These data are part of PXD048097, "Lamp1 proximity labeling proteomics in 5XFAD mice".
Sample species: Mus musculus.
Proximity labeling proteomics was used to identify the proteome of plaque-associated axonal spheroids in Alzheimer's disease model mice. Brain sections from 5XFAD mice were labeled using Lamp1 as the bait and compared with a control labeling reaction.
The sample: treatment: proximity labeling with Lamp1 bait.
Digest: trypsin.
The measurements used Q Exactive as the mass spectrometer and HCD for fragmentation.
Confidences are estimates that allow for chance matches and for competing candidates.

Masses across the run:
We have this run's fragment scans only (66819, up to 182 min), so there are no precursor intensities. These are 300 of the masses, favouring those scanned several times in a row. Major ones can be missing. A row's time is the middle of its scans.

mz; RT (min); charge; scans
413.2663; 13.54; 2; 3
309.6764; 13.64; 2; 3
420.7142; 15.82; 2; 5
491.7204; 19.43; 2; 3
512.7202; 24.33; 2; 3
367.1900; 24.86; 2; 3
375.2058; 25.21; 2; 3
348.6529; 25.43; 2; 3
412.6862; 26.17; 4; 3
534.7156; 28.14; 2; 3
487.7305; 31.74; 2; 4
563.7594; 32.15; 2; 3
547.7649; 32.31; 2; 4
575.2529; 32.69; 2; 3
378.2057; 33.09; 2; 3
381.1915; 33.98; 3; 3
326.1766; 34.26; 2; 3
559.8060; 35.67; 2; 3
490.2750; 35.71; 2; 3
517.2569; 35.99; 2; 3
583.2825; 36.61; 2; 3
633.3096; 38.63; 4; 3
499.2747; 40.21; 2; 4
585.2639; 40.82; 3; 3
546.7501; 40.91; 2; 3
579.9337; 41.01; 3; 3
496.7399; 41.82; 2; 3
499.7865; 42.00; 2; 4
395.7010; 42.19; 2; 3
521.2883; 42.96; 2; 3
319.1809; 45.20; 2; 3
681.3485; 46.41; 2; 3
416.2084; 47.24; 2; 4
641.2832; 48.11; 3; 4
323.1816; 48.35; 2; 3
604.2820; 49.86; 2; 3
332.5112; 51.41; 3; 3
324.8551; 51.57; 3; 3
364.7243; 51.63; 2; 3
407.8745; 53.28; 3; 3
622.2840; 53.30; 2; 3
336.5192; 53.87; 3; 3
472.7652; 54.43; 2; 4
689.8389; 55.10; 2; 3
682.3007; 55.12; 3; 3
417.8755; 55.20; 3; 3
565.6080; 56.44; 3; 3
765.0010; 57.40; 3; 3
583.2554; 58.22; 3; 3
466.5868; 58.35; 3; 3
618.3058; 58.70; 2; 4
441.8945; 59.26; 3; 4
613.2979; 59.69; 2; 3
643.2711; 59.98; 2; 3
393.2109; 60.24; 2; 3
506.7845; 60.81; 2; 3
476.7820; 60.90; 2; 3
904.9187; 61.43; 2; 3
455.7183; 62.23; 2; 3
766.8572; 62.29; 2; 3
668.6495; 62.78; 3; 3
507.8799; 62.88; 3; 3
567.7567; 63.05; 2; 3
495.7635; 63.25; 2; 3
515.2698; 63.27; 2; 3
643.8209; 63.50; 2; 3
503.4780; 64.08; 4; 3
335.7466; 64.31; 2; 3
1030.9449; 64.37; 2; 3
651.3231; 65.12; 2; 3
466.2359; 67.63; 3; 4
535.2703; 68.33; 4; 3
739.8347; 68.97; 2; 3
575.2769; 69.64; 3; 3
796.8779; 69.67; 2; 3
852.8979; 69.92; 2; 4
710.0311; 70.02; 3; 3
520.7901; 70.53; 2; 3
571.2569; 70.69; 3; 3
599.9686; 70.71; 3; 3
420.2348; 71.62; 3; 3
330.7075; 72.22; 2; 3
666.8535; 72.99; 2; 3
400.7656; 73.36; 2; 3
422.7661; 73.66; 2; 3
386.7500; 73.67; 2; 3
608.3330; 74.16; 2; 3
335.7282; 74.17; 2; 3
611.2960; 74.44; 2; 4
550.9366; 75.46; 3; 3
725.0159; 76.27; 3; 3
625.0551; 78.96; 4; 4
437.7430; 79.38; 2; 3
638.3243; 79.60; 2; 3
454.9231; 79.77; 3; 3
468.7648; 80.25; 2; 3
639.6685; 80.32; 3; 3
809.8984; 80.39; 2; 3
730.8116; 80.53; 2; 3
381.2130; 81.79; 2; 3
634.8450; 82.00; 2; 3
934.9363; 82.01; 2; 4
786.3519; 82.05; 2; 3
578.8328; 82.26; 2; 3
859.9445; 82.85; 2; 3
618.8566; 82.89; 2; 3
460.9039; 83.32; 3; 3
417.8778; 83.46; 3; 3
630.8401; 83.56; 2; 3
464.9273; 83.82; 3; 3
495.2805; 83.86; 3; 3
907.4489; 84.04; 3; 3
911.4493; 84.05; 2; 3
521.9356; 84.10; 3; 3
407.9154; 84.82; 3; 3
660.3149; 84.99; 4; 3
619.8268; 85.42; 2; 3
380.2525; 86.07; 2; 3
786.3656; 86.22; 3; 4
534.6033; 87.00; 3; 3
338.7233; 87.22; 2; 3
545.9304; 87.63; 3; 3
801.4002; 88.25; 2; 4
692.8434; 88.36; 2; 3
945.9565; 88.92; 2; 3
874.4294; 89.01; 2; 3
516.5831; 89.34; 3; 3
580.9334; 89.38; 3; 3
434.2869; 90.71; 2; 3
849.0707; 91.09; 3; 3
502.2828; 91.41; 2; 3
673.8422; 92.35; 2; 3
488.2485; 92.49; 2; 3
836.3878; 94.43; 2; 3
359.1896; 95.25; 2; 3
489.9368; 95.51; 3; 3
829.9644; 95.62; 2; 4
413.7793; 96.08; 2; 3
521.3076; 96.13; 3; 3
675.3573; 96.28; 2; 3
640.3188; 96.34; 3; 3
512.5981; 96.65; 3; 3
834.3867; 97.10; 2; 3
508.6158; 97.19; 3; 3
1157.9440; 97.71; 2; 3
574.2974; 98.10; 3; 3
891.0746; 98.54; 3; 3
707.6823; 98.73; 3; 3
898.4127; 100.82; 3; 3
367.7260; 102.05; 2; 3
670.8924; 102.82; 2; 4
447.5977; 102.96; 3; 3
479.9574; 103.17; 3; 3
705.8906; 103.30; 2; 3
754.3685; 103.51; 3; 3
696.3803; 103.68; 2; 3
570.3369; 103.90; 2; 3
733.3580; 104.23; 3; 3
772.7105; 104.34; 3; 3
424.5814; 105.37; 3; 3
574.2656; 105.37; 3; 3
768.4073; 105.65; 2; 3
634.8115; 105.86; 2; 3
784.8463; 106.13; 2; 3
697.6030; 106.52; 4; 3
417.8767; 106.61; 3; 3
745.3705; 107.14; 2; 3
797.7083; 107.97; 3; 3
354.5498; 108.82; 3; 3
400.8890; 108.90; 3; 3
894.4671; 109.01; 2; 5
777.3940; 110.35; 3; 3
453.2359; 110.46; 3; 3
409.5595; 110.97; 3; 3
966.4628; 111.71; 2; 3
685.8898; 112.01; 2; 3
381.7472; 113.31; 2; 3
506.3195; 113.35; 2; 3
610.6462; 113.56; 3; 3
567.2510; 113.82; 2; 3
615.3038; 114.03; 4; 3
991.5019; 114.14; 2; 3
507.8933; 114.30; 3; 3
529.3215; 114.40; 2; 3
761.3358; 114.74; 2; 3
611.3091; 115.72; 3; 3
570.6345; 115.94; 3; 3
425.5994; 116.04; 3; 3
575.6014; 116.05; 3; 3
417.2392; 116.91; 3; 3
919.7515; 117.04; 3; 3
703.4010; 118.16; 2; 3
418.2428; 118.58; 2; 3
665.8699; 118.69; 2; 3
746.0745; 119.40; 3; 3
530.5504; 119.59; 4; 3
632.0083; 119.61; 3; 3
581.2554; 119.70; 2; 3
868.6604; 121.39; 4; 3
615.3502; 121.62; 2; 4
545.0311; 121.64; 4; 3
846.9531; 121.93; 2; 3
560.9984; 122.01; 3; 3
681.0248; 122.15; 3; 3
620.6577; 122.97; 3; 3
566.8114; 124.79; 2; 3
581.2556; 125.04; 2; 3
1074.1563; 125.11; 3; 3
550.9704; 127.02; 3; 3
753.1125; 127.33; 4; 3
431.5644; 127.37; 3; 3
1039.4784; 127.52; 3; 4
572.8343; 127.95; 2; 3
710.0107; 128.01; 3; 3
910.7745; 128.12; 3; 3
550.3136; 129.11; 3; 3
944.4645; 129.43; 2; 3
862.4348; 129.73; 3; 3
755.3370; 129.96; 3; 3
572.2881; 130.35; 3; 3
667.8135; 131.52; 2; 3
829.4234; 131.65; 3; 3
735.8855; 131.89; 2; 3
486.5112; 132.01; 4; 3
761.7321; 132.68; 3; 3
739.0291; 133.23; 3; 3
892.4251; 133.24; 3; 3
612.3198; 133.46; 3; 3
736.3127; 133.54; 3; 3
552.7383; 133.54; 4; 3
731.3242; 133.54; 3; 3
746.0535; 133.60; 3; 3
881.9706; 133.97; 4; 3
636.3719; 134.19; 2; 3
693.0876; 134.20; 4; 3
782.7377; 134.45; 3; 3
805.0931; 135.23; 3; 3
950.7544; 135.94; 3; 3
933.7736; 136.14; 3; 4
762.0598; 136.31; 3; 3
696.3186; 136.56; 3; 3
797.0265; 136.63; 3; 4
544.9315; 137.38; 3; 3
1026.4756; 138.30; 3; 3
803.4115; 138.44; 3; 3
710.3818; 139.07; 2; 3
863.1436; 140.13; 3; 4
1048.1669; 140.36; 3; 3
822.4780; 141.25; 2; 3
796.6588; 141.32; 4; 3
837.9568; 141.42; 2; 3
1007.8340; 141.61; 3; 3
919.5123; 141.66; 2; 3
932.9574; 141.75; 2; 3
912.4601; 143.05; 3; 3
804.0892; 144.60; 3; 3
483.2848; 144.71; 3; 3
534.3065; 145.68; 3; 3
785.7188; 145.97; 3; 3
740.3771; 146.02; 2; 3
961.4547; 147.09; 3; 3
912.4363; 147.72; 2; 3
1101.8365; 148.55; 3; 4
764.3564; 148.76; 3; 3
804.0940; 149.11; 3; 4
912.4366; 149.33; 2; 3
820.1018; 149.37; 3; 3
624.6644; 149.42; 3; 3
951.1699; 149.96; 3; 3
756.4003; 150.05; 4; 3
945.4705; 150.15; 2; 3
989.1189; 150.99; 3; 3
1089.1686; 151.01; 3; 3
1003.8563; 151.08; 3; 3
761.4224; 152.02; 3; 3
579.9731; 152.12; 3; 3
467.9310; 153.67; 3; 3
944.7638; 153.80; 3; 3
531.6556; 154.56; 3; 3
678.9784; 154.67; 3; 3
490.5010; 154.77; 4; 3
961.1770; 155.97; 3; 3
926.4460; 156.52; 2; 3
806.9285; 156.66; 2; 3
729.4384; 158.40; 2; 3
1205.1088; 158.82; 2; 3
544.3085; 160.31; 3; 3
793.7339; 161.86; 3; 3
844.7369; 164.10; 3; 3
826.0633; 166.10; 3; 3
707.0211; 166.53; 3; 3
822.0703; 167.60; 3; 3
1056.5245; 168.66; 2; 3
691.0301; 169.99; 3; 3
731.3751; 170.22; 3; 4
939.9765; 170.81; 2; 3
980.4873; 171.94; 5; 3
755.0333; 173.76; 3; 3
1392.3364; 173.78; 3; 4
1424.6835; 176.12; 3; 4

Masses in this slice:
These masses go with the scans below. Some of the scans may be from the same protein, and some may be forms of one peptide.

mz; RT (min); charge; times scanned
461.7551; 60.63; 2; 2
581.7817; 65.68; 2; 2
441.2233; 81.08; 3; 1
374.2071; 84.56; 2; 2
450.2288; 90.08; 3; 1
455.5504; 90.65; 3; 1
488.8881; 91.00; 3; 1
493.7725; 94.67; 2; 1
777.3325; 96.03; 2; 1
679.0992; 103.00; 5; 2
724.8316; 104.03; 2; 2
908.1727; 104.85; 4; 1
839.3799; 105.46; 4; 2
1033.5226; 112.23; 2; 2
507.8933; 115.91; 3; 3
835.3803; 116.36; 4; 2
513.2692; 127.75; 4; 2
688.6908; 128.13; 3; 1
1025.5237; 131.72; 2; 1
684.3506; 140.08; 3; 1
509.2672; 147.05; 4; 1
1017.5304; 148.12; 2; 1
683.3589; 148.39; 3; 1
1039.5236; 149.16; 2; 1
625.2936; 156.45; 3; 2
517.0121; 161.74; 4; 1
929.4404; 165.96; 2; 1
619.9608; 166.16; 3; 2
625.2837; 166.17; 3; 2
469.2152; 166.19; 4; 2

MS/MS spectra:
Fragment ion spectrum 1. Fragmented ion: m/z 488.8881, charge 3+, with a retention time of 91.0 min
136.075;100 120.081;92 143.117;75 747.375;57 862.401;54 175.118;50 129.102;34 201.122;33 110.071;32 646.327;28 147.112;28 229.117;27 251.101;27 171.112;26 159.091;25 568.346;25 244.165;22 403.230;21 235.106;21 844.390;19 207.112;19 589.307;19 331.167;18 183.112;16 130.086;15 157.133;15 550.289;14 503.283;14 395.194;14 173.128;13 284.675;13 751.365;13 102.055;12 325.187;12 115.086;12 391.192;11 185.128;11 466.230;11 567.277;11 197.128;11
Peptide call: GLYAAFDC[+57.0215]TATM[+15.9949]K [90%]
Protein: Pyruvate carboxylase, mitochondrial (Pc, Q05920)
Ion assignments:
immonium F	120.081
y1-18	129.102
y1-17	130.086
immonium Y	136.075
a2	143.117
y1	147.112
b2	171.112
y3	395.194
y4	466.230
y5-64	503.283
y5	567.277

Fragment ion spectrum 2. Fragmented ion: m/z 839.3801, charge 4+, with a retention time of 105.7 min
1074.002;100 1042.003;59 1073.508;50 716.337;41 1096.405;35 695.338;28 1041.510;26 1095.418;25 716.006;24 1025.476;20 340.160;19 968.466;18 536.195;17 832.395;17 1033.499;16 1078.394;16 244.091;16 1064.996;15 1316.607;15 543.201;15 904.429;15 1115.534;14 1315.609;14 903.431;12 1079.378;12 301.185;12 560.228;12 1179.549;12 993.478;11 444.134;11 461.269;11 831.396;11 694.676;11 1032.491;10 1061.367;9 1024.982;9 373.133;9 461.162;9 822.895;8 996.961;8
Peptide call: SGNSDVYENEIPGGQYTNLHFQ[+0.9840]AHSM[+15.9949]GLGSK [95%]
Protein: Pyruvate carboxylase, mitochondrial (Pc, Q05920)
Ion assignments:
internal EN	244.091
internal PGGQ	340.160
internal ENE	373.133
b5-17	444.134
b5	461.162
y5	461.269
internal YENE	536.195
b6-17	543.201
b6	560.228
y7	695.338
y20^3+	716.337
y15^2+	822.895
y8	832.395
y9	903.431
y16^2+	904.429
y17^2+	968.466
y19-64^2+	993.478
y18^2+	996.961
y19^2+	1025.476
y10	1032.491
y20-64^2+	1042.003
y20-18^2+	1064.996
y20^2+	1074.002
b10-17	1078.394
b10	1095.418
y11	1179.549
y12	1316.607

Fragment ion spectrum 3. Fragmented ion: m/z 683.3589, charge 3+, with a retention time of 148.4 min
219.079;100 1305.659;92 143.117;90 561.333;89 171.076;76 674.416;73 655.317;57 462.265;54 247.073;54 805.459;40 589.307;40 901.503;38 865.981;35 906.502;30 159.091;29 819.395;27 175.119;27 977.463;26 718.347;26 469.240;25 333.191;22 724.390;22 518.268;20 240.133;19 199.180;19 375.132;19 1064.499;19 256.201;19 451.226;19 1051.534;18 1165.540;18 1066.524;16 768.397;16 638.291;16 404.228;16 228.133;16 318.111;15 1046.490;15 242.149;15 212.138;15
Peptide call: DMAGLLK[+14.0157]PAAC[+57.0215]TMLVSSLR [90%]
Protein: Pyruvate carboxylase, mitochondrial (Pc, Q05920)
Ion assignments:
y1	175.119
a2	219.079
internal PAA	240.133
internal AGL	242.149
b2	247.073
internal LK[+14.0157]	256.201
b3	318.111
b4	375.132
y4	462.265
y5	561.333
y6	674.416
y13^2+	724.390
y7	805.459
y16^2+	865.981
y17^2+	901.503
y8	906.502
y9	1066.524
y12	1305.659

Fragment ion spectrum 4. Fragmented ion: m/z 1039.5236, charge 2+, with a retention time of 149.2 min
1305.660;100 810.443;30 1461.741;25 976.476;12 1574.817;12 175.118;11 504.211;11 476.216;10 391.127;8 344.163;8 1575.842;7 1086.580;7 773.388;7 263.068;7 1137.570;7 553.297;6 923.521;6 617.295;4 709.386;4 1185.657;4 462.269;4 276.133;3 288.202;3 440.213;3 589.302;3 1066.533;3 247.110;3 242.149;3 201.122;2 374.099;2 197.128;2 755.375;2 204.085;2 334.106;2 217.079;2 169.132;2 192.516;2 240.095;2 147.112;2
Compared with scan 3, this peptide measures about 29.98 Da heavier. Shared peaks include that scan's y1, y4, y9 and y12.
Peptide call: DM[+15.9949]AGLLK[+27.9949]PAAC[+57.0215]TMLVSSLR [90%]
Protein: Pyruvate carboxylase, mitochondrial (Pc, Q05920)
Ion assignments:
y1	175.118
internal SL	201.122
internal AGL	242.149
b2	263.068
y2	288.202
b3	334.106
b4	391.127
b5-64	440.213
y4	462.269
a5	476.216
b5	504.211
b6-64	553.297
a6	589.302
b6	617.295
b7-64	709.386
b7-18	755.375
b7	773.388
y9	1066.533
y10	1137.570
y12	1305.660
y13	1461.741

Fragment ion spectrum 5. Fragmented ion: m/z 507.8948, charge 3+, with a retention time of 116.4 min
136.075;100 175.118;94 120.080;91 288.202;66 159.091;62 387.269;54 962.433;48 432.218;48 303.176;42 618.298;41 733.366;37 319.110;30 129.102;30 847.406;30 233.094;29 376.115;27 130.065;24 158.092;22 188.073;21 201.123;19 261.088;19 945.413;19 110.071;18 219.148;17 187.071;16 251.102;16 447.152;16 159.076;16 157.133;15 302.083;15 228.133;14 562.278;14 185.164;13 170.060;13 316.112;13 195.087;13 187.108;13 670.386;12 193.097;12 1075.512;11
Peptide call: VFDYSEYWEGAR [90%]
Protein: Pyruvate carboxylase, mitochondrial (Pc, Q05920)
Ion assignments:
immonium F	120.080
immonium Y	136.075
y1-17	158.092
internal EG-28	159.076
immonium W	159.091
y1	175.118
internal EG	187.071
a2	219.148
internal YS-18	233.094
internal YS	251.102
y3	303.176
y4	432.218
y5	618.298

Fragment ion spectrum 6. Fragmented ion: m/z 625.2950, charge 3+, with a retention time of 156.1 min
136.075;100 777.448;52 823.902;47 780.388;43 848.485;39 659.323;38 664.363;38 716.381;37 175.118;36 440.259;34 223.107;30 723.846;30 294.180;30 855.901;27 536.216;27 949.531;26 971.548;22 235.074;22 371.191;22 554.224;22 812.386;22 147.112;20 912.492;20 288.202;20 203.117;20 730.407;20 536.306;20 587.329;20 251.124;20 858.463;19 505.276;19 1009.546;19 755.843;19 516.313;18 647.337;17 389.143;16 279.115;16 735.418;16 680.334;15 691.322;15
Peptide call: YSLEYYM[+15.9949]GLAEELVR with a sodium ion in place of a proton (+21.982 Da) (unlocalised) [90%]
Protein: Pyruvate carboxylase, mitochondrial (Pc, Q05920)
Ion assignments:
immonium Y	136.075
y1	175.118
a2	223.107
internal GLAE	371.191
y4	516.313
y11^2+	680.334
y12-64^2+	723.846
y12^2+	755.843
y13-64^2+	780.388
y13^2+	812.386
y14-64^2+	823.902
y14^2+	855.901

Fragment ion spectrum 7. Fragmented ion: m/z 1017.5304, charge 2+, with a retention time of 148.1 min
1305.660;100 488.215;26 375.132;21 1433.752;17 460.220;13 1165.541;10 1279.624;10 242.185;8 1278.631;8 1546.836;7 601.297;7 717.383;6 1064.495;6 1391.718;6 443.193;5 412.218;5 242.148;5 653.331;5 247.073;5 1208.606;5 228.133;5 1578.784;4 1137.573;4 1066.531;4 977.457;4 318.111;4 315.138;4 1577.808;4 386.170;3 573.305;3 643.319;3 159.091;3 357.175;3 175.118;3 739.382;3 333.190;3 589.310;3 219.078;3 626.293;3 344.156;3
Compared with scan 3, the neutral mass is about 14.01 Da lighter. Shared peaks include that scan's b2, b3, b4, y1, y9 and y12. Shifted by that mass, divided by the ion's charge: scan 3's y13^2+ to 717.383.
Peptide call: DMAGLLKPAAC[+57.0215]TMLVSSLR [99%]
Protein: Pyruvate carboxylase, mitochondrial (Pc, Q05920)
Ion assignments:
y1	175.118
a2	219.078
internal AGL	242.148
internal LK	242.185
b2	247.073
b3	318.111
b4	375.132
a5	460.220
b5	488.215
a6	573.305
b6	601.297
y12^2+	653.331
y13^2+	717.383
y9	1066.531
y10	1137.573
y11	1208.606
y12	1305.660
y13	1433.752
y14	1546.836
Looks chimeric with: INTQWLLTSGTTEANAWK, charge 2, m/z 1017.52; its peaks: b2 228.133, y2 333.190, y5 589.310, b5 643.319, y9 977.457, y10 1064.495, y11 1165.541, y12 1278.631, y13 1391.718

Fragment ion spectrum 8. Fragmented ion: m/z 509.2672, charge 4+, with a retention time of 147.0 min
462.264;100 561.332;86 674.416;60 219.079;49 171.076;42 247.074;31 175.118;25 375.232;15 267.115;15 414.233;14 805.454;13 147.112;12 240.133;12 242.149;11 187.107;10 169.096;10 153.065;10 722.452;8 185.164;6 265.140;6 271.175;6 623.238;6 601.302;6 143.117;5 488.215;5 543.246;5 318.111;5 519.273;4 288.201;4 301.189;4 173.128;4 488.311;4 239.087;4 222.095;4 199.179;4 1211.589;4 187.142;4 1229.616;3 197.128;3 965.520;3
The same neutral mass as scan 7, in a different charge state. Recurring here: scan 7's b2, b3, b5, b6 and y1.
Peptide call: DMAGLLKPAAC[+57.0215]TMLVSSLR [99%]
Protein: Pyruvate carboxylase, mitochondrial (Pc, Q05920)
Ion assignments:
internal PA	169.096
y1	175.118
internal VS	187.107
a2	219.079
internal PAA	240.133
internal AGL	242.149
b2	247.074
y2-17	271.175
y2	288.201
b3	318.111
y3	375.232
y4	462.264
b5	488.215
y5	561.332
b6	601.302
y6	674.416
y7	805.454
b12-18	1211.589

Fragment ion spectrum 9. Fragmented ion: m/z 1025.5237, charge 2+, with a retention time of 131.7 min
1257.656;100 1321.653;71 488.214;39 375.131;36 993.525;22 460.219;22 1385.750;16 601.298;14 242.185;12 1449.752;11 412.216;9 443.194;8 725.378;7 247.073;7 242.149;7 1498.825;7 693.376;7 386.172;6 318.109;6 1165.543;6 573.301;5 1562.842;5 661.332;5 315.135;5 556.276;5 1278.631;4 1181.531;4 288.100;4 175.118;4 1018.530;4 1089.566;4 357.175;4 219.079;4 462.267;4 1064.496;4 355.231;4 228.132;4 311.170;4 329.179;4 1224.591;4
Against scan 7, the neutral mass is about 15.99 Da heavier. Recurring here: that scan's b2, b3, b4, b5, b6 and y1. Shifted by that mass, divided by the ion's charge: scan 7's y11 to 1224.591, y12 to 1321.653, y12^2+ to 661.332, y13 to 1449.752, y13^2+ to 725.378.
Peptide call: DMAGLLKPAAC[+57.0215]TM[+15.9949]LVSSLR [98%]
Protein: Pyruvate carboxylase, mitochondrial (Pc, Q05920)
Ion assignments:
y1	175.118
a2	219.079
internal AGL	242.149
internal LK	242.185
b2	247.073
b3	318.109
internal AGLL	355.231
b4	375.131
a5	460.219
y4	462.267
b5	488.214
a6	573.301
b6	601.298
y12^2+	661.332
y13-64^2+	693.376
y13^2+	725.378
precursor-64^2+	993.525
y9-64	1018.530
y10-64	1089.566
y11	1224.591
y12-64	1257.656
y12	1321.653
y13-64	1385.750
y13	1449.752
y14-64	1498.825
y14	1562.842

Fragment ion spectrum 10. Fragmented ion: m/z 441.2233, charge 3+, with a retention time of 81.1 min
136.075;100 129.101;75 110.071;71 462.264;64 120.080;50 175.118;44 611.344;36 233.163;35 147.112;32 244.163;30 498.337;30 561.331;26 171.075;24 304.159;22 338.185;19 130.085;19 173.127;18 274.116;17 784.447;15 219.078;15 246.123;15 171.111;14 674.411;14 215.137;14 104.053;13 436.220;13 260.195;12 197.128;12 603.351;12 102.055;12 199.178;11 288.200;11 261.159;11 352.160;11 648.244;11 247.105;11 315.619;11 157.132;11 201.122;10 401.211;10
Against scan 8, this peptide measures about 712.39 Da lighter. The peaks in common include scan 8's y1, y2, y4, y5 and y6.
Peptide call: PAAC[+57.0215]TM[+15.9949]LVSSLR [80%]
Protein: Pyruvate carboxylase, mitochondrial (Pc, Q05920), if the peptide is right
Ion assignments:
immonium M	104.053
y1	175.118
y2	288.200
y4	462.264
y5	561.331
b6	648.244
y6	674.411

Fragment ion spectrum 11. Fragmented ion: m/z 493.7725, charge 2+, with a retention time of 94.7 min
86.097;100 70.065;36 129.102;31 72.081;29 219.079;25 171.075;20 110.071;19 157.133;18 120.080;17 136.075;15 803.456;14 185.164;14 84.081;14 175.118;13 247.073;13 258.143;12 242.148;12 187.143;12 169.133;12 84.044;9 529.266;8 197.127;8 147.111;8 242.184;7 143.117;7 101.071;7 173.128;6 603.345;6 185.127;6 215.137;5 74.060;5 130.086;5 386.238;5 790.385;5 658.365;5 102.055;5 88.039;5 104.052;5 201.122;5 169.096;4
Against scan 7, this peptide measures about 1047.52 Da lighter. The peaks in common include that scan's b2. Moved by the same mass: scan 7's y12 to 258.143 (y3 here), y13 to 386.238 (y4 here).
Peptide call: DMAGLLKPAA [50%]
Protein: Pyruvate carboxylase, mitochondrial (Pc, Q05920), if the peptide is right
Ion assignments:
immonium P	70.065
immonium K-17	84.081
immonium L/I	86.097
a1	88.039
immonium M	104.052
a2	219.079
internal AGL	242.148
b2	247.073
y3	258.143
y4	386.238

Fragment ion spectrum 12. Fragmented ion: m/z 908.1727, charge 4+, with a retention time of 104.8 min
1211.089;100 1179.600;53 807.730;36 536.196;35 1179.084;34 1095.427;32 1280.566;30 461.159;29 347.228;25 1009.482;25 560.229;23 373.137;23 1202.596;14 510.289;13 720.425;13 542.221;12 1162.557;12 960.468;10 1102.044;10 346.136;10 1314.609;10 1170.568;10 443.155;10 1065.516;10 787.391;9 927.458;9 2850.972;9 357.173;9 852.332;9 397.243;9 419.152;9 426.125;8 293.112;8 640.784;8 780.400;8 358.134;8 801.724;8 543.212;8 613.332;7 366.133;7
Peptide call: SGNSDVYENEIPGGQYTNLHFQAHSM[+15.9949]GLGSKFK selected as M+1 [55%]
Protein: Pyruvate carboxylase, mitochondrial (Pc, Q05920), if the peptide is right
Ion assignments:
internal YE	293.112
b4	346.136
internal NEI	357.173
internal ENE	373.137
b5-18	443.155
b5	461.159
internal YENE	536.196
b6-18	542.221
b6-17	543.212
b6	560.229
y14-17^2+	787.391
y22^3+	807.730
b8	852.332
b10	1095.427
y21^2+	1162.557
y22-64^2+	1179.084
y22-17^2+	1202.596
y22^2+	1211.089

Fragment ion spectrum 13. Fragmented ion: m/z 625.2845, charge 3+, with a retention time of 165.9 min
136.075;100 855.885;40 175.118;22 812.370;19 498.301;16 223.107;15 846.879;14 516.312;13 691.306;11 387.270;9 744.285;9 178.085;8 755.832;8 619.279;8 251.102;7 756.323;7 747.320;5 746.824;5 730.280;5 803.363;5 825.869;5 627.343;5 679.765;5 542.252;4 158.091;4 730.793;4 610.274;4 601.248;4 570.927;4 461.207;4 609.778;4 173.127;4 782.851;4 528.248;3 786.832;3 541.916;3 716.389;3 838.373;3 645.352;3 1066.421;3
Peptide call: no peptide assigned

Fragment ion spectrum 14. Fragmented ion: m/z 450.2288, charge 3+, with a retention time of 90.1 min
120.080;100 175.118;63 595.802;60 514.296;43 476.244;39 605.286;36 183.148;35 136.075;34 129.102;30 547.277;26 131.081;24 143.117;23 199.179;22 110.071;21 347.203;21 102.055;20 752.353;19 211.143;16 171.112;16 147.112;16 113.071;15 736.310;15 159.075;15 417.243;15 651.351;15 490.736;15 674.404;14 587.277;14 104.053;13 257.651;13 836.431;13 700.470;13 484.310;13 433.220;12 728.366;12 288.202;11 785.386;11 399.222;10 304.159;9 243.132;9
Peptide call: GTPLDTEVPLER with a sodium ion in place of a proton (+21.982 Da); the site is not settled [90%]
Protein: Pyruvate carboxylase, mitochondrial (Pc, Q05920)
Ion assignments:
immonium E	102.055
a2	131.081
b2	159.075
y1	175.118
y4^2+	257.651
y2	304.159
y3	417.243
y7^2+	433.220
y8^2+	490.736
y4	514.296
y9^2+	547.277
y10^2+	595.802
b7	736.310

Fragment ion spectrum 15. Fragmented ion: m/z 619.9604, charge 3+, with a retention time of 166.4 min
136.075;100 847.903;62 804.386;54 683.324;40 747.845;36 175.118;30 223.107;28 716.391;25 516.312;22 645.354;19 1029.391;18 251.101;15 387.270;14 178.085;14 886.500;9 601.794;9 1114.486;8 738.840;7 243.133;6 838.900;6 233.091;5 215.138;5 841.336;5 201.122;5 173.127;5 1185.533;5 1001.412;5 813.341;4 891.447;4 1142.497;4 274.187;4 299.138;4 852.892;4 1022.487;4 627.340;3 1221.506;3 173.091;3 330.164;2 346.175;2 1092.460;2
Peptide call: unidentified

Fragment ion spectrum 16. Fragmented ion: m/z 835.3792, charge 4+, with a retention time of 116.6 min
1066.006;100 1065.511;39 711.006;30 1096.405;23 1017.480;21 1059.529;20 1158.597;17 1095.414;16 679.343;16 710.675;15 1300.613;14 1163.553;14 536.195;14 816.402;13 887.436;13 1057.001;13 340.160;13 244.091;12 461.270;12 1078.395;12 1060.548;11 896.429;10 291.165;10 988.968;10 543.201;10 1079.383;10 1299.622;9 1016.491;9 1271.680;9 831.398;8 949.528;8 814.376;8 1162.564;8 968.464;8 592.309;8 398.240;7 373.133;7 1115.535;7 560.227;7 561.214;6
Against scan 2, this peptide measures about 16.00 Da lighter. Recurring here: scan 2's b6, b10 and y5. Moved by the same mass: scan 2's y7 to 679.343, y8 to 816.402, y9 to 887.436, y10 to 1016.491, y11 to 1163.553.
Peptide call: SGNSDVYENEIPGGQYTNLHFQ[+0.9840]AHSMGLGSK [80%] or SGNSDVYENEIPGGQYTN[+0.9840]LHFQAHSMGLGSK [15%]
The doubt is over which residue is modified.
Protein: Pyruvate carboxylase, mitochondrial (Pc, Q05920)
Ion assignments (best match):
internal EN	244.091
y3	291.165
internal PGGQ	340.160
internal ENE	373.133
y5	461.270
internal YENE	536.195
b6-17	543.201
b6	560.227
y6	592.309
y7	679.343
y20^3+	711.006
y8	816.402
y9	887.436
y16^2+	896.429
y18^2+	988.968
y10	1016.491
y19^2+	1017.480
y20-18^2+	1057.001
y20^2+	1066.006
b10-17	1078.395
b10	1095.414
y11	1163.553
y24-18^2+	1299.622
y12	1300.613

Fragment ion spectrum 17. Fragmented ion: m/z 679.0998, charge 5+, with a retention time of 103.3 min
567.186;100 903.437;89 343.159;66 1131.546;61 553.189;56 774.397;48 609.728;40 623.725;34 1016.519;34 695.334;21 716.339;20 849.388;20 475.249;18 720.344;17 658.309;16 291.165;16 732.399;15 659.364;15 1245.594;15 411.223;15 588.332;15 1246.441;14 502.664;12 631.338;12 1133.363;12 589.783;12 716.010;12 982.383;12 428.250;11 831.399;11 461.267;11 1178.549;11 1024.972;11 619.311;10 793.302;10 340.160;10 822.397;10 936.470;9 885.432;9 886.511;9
Peptide call: SGNSDVYENEIPGGQYTNLHFQAHSM[+15.9949]GLGSK with a potassium ion in place of a proton (+37.956 Da) (unlocalised) [40%]
Protein: Pyruvate carboxylase, mitochondrial (Pc, Q05920), if the peptide is right
Ion assignments:
y3	291.165
internal PGGQ	340.160
y5	461.267
y11^2+	589.783
y7-64	631.338
y12^2+	658.309
y7	695.334
y20^3+	716.010
y20^3+ 13C	716.339
y15^2+	822.397
y9-18	885.432
y9	903.437
y19^2+	1024.972
b10	1133.363
y11	1178.549
b11	1246.441

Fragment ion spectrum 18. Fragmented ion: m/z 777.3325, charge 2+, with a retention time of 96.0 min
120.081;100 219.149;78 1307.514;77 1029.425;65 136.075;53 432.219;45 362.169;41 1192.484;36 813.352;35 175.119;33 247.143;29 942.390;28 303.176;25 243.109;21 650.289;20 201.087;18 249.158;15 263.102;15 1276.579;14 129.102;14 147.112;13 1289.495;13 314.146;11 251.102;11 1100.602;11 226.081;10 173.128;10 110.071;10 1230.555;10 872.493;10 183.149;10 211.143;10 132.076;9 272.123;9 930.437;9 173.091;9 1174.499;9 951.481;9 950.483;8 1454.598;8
Against scan 5, the neutral mass is about 31.99 Da heavier. Recurring here: that scan's y1, y3 and y4. Moved by the same mass: scan 5's y5 to 650.289.
Peptide call: VFDYSEYW[+31.9898]EGAR [90%]
Protein: Pyruvate carboxylase, mitochondrial (Pc, Q05920)
Ion assignments:
immonium F	120.081
immonium Y	136.075
y1	175.119
a2	219.149
b2	247.143
internal YS	251.102
internal FD	263.102
y3	303.176
b3	362.169
y4	432.219
y5	650.289
y6	813.352
y7	942.390
y8	1029.425
y9	1192.484
y10-18	1289.495
y10	1307.514

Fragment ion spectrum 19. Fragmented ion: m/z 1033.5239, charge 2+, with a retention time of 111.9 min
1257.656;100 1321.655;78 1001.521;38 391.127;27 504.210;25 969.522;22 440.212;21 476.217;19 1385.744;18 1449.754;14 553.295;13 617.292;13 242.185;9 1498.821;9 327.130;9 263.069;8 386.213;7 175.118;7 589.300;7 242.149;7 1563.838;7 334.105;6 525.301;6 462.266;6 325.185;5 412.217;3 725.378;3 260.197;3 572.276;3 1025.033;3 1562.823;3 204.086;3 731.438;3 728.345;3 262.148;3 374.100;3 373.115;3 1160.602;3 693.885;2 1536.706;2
Compared with scan 9, this peptide measures about 16.00 Da heavier. Shared peaks include that scan's y1, y4, y12, y13, y13^2+ and y14. Moved by the same mass: scan 9's b2 to 263.069, b3 to 334.105, b4 to 391.127, b5 to 504.210, b6 to 617.292.
Peptide call: DM[+15.9949]AGLLKPAAC[+57.0215]TM[+15.9949]LVSSLR [90%]
Protein: Pyruvate carboxylase, mitochondrial (Pc, Q05920)
Ion assignments:
y1	175.118
internal AGL	242.149
b2	263.069
b4-64	327.130
b3	334.105
b4-18	373.115
b4	391.127
b5-64	440.212
y4	462.266
a5	476.217
b5	504.210
b6-64	553.295
a6	589.300
b6	617.292
y13^2+	725.378
precursor-64^2+	1001.521
y11-64	1160.602
y12-64	1257.656
y12	1321.655
y13-64	1385.744
y13	1449.754
y14	1562.823

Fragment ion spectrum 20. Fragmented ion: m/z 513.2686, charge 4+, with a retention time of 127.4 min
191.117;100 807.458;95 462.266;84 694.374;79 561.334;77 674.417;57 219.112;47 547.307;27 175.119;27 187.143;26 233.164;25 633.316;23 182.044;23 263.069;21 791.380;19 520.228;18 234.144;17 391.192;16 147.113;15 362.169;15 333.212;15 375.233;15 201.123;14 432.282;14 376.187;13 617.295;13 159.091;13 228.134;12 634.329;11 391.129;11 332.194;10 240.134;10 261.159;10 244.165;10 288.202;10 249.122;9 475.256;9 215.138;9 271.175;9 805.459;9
Against scan 19, the neutral mass is about 15.99 Da lighter. Shared peaks include scan 19's b2, b4, b6, y1 and y4.
Peptide call: DM[+15.9949]AGLLKPAAC[+57.0215]TMLVSSLR [99%]
Protein: Pyruvate carboxylase, mitochondrial (Pc, Q05920)
Ion assignments:
y1	175.119
internal PAA	240.134
b2	263.069
y2-17	271.175
y2	288.202
y3	375.233
b4	391.129
y4	462.266
y5	561.334
b6	617.295
y6	674.417
y7	805.459

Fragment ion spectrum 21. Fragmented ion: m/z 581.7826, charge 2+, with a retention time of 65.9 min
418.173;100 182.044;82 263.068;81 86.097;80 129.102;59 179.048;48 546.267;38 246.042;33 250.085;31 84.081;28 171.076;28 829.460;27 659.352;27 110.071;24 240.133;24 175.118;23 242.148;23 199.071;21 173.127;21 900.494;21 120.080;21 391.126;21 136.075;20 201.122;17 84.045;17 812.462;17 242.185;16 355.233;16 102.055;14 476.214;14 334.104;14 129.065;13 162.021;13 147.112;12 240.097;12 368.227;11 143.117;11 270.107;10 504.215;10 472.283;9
Compared with scan 19, this peptide measures about 903.48 Da lighter. The peaks in common include that scan's b2, b3, b4 and b5. Moved by the same mass: scan 19's y12 to 418.173 (y4 here), y13 to 546.267 (y5 here), y14 to 659.352 (y6 here).
Peptide call: DM[+15.9949]AGLLKPAAC[+57.0215] [99%]
Protein: Pyruvate carboxylase, mitochondrial (Pc, Q05920)
Ion assignments:
immonium K-17	84.081
immonium L/I	86.097
internal AG	129.065
y1	179.048
b2-64	199.071
internal PAA	240.133
internal AGL	242.148
internal LK	242.185
y2	250.085
b2	263.068
b3-64	270.107
b3	334.104
internal AGLL	355.233
internal KPAA	368.227
b4	391.126
y4	418.173
a5	476.214
b5	504.215
y5	546.267
y6	659.352
y8	829.460
y9	900.494

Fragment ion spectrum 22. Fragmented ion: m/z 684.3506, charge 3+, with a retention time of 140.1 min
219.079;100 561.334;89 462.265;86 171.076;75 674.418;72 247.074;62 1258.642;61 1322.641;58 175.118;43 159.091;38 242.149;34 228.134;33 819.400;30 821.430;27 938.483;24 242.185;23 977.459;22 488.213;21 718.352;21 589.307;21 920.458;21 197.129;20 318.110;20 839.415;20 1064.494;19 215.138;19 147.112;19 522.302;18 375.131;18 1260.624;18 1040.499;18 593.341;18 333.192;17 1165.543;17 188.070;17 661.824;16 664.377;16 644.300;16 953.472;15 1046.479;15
Peptide call: no confident match

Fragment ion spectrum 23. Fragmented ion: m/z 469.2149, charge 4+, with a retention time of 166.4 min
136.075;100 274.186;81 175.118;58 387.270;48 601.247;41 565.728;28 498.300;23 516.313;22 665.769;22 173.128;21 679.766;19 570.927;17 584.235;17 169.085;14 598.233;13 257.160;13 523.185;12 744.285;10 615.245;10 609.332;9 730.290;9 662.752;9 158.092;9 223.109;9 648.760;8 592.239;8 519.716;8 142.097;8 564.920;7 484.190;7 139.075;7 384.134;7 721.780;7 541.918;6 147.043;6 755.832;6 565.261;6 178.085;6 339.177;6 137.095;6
Peptide call: YSLEYYMGLAEELVR with a calcium ion in place of two protons (+37.947 Da); the site is not settled [40%]
Protein: Pyruvate carboxylase, mitochondrial (Pc, Q05920), if the peptide is right
Ion assignments:
immonium Y	136.075
y1-17	158.092
y1	175.118
a2	223.109
y2-17	257.160
y2	274.186
y3	387.270
y4-18	498.300
y4	516.313
y12^2+	755.832

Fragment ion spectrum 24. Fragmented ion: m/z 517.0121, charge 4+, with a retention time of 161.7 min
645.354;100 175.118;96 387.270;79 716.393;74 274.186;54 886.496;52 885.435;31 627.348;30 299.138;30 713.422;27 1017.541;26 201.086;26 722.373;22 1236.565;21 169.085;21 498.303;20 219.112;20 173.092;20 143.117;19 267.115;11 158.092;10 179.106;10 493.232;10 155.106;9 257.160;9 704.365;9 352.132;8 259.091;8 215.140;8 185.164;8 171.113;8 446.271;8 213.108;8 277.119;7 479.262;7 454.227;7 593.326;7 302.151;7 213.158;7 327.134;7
Peptide call: TKYSLEYYMGLAEELVR [99%]
Protein: Pyruvate carboxylase, mitochondrial (Pc, Q05920)
Ion assignments:
internal GL-28	143.117
y1-17	158.092
internal GL	171.113
internal AE-28	173.092
y1	175.118
internal LV-28	185.164
internal AE	201.086
internal LV	213.158
y2-17	257.160
internal EE	259.091
y2	274.186
internal YY-28	299.138
internal MGL	302.151
internal YY	327.134
internal YMG	352.132
y3	387.270
y4-18	498.303
b5	593.326
y5-18	627.348
y5	645.354
b6-18	704.365
y6	716.393
b6	722.373
b7	885.435
y8	886.496
y9	1017.541
b10	1236.565

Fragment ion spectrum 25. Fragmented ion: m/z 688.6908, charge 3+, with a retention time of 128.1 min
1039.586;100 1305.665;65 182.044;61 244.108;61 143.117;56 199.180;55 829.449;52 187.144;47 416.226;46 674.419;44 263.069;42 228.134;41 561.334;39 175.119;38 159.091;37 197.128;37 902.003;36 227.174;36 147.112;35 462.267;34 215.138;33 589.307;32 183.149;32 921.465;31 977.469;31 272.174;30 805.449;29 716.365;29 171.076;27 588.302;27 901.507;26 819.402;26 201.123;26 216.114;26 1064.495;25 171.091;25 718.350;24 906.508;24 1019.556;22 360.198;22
Peptide call: DM[+15.9949]AGLLK[+14.0157]PAAC[+57.0215]TMLVSSLR [35%]
Protein: Pyruvate carboxylase, mitochondrial (Pc, Q05920), if the peptide is right
Ion assignments:
y1	175.119
b2	263.069
y4	462.267
y5	561.334
y6	674.419
y17^2+	901.507
y17^2+ 13C	902.003
y8	906.508
y12	1305.665

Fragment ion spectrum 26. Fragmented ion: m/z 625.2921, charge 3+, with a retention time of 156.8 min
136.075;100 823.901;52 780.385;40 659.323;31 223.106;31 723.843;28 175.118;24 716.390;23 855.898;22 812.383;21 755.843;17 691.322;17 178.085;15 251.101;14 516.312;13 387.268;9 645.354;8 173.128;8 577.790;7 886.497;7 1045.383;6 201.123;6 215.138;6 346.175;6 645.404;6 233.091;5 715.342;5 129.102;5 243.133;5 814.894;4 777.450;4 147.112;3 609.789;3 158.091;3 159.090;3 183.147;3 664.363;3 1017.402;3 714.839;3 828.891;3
Peptide call: unknown

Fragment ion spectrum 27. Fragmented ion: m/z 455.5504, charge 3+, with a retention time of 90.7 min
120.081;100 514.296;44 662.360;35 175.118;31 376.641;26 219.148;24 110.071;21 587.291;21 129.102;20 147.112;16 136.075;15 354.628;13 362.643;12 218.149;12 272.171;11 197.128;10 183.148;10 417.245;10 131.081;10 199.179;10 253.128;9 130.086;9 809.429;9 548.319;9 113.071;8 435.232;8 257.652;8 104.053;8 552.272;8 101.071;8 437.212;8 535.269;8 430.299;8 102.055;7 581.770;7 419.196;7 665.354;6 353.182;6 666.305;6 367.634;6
Peptide call: GTPLDTEVPLER plus a calcium ion in place of two protons (+37.947 Da), site not determined [40%]
Protein: Pyruvate carboxylase, mitochondrial (Pc, Q05920), if the peptide is right
Ion assignments:
immonium E	102.055
a2	131.081
y1	175.118
y4^2+	257.652
y3	417.245
y4	514.296

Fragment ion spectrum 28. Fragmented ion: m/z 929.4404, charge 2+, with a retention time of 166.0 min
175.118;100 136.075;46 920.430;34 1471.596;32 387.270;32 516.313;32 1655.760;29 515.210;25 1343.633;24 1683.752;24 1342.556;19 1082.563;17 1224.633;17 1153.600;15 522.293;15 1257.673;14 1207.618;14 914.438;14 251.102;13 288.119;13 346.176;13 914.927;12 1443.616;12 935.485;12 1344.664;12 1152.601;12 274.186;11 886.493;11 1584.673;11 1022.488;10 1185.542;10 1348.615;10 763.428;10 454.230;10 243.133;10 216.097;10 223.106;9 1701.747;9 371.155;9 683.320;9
Compared with scan 24, the neutral mass is about 207.15 Da lighter. Shared peaks include that scan's y1, y2, y3 and y8. Shifted by that mass: that scan's b6 to 515.210 (b4 here).
Peptide call: YSLEYYMGLAEELVR and a sodium ion in place of a proton (+21.982 Da), position not fixed by the fragments [90%]
Protein: Pyruvate carboxylase, mitochondrial (Pc, Q05920)
Ion assignments:
immonium Y	136.075
y1	175.118
a2	223.106
internal EL	243.133
b2	251.102
y2	274.186
b3-18	346.176
y3	387.270
b4	515.210
y4	516.313
y8	886.493
precursor-18^2+	920.430
b11	1342.556
b12	1471.596
b13	1584.673
a14	1655.760
b14	1683.752

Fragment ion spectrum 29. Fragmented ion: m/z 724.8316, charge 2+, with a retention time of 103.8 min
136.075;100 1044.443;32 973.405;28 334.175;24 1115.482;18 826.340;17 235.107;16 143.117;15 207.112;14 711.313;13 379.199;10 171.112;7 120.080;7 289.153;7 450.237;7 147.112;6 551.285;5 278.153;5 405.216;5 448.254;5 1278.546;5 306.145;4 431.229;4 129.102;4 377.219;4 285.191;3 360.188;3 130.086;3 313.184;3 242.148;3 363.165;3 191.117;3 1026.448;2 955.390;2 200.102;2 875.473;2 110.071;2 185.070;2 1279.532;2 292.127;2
Relative to scan 1, this peptide measures about 15.99 Da lighter. Recurring here: scan 1's b2 and y1. Shifted by that mass: that scan's y3 to 379.199, y4 to 450.237, y5 to 551.285.
Peptide call: GLYAAFDC[+57.0215]TATMK [99%]
Protein: Pyruvate carboxylase, mitochondrial (Pc, Q05920)
Ion assignments:
immonium F	120.080
y1-18	129.102
y1-17	130.086
immonium Y	136.075
a2	143.117
y1	147.112
b2	171.112
internal YA-28	207.112
internal YA	235.107
y2	278.153
internal YAA	306.145
b3	334.175
a4	377.219
y3	379.199
b4	405.216
y4	450.237
y5	551.285
y6	711.313
y7	826.340
y8-18	955.390
y8	973.405
y9	1044.443
y10	1115.482
y11	1278.546

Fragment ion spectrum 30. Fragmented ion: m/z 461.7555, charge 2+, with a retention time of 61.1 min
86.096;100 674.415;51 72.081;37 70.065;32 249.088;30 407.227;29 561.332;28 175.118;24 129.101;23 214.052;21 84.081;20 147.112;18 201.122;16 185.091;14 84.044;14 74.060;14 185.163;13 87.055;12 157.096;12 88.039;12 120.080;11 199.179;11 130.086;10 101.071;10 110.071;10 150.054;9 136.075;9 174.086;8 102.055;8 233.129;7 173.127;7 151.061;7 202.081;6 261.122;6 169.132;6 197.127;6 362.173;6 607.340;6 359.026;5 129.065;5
Peptide call: TM[+15.9949]LVSSLR [35%]
Protein: Pyruvate carboxylase, mitochondrial (Pc, Q05920), if the peptide is right
Ion assignments:
immonium V	72.081
a1	74.060
immonium L/I	86.096
internal SL-28	173.127
y1	175.118
b2-64	185.091
internal SL	201.122
b2	249.088
b3	362.173
y5	561.332
y6	674.415

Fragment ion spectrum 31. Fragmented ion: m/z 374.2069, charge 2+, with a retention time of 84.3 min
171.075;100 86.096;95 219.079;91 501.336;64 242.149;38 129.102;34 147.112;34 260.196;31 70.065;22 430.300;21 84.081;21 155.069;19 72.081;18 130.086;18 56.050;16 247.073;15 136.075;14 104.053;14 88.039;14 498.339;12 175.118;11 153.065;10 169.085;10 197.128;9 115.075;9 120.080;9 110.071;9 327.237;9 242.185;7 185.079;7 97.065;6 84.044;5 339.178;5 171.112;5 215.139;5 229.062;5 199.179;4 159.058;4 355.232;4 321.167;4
Peptide call: DMAGLLK [95%]
Protein: Pyruvate carboxylase, mitochondrial (Pc, Q05920)
Ion assignments:
immonium K-17	84.081
immonium L/I	86.096
a1	88.039
immonium M	104.053
y1-18	129.102
y1-17	130.086
y1	147.112
internal GL	171.112
a2	219.079
b2-18	229.062
internal AGL	242.149
y2-18	242.185
b2	247.073
y2	260.196
internal AGLL	355.232
y4	430.300
y5	501.336

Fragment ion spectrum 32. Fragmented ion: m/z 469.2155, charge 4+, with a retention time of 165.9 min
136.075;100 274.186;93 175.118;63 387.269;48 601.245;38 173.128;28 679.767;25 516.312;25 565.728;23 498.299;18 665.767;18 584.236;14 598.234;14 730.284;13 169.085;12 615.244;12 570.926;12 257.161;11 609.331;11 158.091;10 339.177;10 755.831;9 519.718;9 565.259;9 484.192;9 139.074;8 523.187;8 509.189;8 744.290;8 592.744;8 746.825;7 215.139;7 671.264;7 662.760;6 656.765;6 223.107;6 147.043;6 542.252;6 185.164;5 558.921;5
Peptide call: YSLEYYMGLAEELVR + a potassium ion in place of a proton (+37.956 Da) (site open) [40%]
Protein: Pyruvate carboxylase, mitochondrial (Pc, Q05920), if the peptide is right
Ion assignments:
immonium Y	136.075
y1-17	158.091
y1	175.118
a2	223.107
y2-17	257.161
y2	274.186
y3	387.269
y4-18	498.299
y4	516.312
y12-18^2+	746.825
y12^2+	755.831

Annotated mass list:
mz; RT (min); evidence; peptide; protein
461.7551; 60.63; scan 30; TM[+15.9949]LVSSLR (only a guess); Pc, if the peptide is right
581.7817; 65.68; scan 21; DM[+15.9949]AGLLKPAAC[+57.0215]; Pc
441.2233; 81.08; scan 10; PAAC[+57.0215]TM[+15.9949]LVSSLR (uncertain); Pc, if the peptide is right
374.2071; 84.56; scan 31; DMAGLLK; Pc
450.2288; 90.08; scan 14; GTPLDTEVPLER, carrying a sodium ion in place of a proton (+21.982 Da) at an undetermined site; Pc
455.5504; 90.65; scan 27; GTPLDTEVPLER with a calcium ion in place of two protons (+37.947 Da); the site is not settled (only a guess); Pc, if the peptide is right
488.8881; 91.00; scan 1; GLYAAFDC[+57.0215]TATM[+15.9949]K; Pc
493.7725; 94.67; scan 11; DMAGLLKPAA (uncertain); Pc, if the peptide is right
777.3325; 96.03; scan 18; VFDYSEYW[+31.9898]EGAR; Pc
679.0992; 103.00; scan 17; SGNSDVYENEIPGGQYTNLHFQAHSM[+15.9949]GLGSK with a potassium ion in place of a proton (+37.956 Da); the site is not settled (only a guess); Pc, if the peptide is right
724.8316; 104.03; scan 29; GLYAAFDC[+57.0215]TATMK; Pc
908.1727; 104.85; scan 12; SGNSDVYENEIPGGQYTNLHFQAHSM[+15.9949]GLGSKFK selected as M+1 (uncertain); Pc, if the peptide is right
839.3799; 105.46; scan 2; SGNSDVYENEIPGGQYTNLHFQ[+0.9840]AHSM[+15.9949]GLGSK; Pc
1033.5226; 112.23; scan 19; DM[+15.9949]AGLLKPAAC[+57.0215]TM[+15.9949]LVSSLR; Pc
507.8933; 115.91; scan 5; VFDYSEYWEGAR; Pc
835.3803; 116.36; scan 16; SGNSDVYENEIPGGQYTNLHFQ[+0.9840]AHSMGLGSK (site uncertain); Pc
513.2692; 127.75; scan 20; DM[+15.9949]AGLLKPAAC[+57.0215]TMLVSSLR; Pc
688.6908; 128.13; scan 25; DM[+15.9949]AGLLK[+14.0157]PAAC[+57.0215]TMLVSSLR (only a guess); Pc, if the peptide is right
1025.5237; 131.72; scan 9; DMAGLLKPAAC[+57.0215]TM[+15.9949]LVSSLR; Pc
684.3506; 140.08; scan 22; no label; -
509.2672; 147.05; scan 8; DMAGLLKPAAC[+57.0215]TMLVSSLR; Pc
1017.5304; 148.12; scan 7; DMAGLLKPAAC[+57.0215]TMLVSSLR; Pc
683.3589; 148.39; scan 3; DMAGLLK[+14.0157]PAAC[+57.0215]TMLVSSLR; Pc
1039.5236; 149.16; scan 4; DM[+15.9949]AGLLK[+27.9949]PAAC[+57.0215]TMLVSSLR; Pc
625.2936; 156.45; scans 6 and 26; YSLEYYM[+15.9949]GLAEELVR with a sodium ion in place of a proton (+21.982 Da); the site is not settled; Pc
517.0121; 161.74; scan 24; TKYSLEYYMGLAEELVR; Pc
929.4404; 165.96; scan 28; YSLEYYMGLAEELVR + a sodium ion in place of a proton (+21.982 Da) (site open); Pc
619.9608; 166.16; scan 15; no label; -
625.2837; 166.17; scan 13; no label; -
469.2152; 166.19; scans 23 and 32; YSLEYYMGLAEELVR, carrying a potassium ion in place of a proton (+37.956 Da) at an undetermined site (only a guess); Pc, if the peptide is right

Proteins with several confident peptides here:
- Scans 1, 2, 3, 4, 5, 6, 7, 8, 9, 14, 16, 18, 19, 20, 21, 24, 28, 29 and 31: 9 peptides of Pyruvate carboxylase, mitochondrial (Pc, Q05920). These scans cover residues 716-732, 742-760 and 819-886 of its 1178 residues. Scans 10, 11, 12, 17, 23, 25, 27, 30 and 32 may belong here too.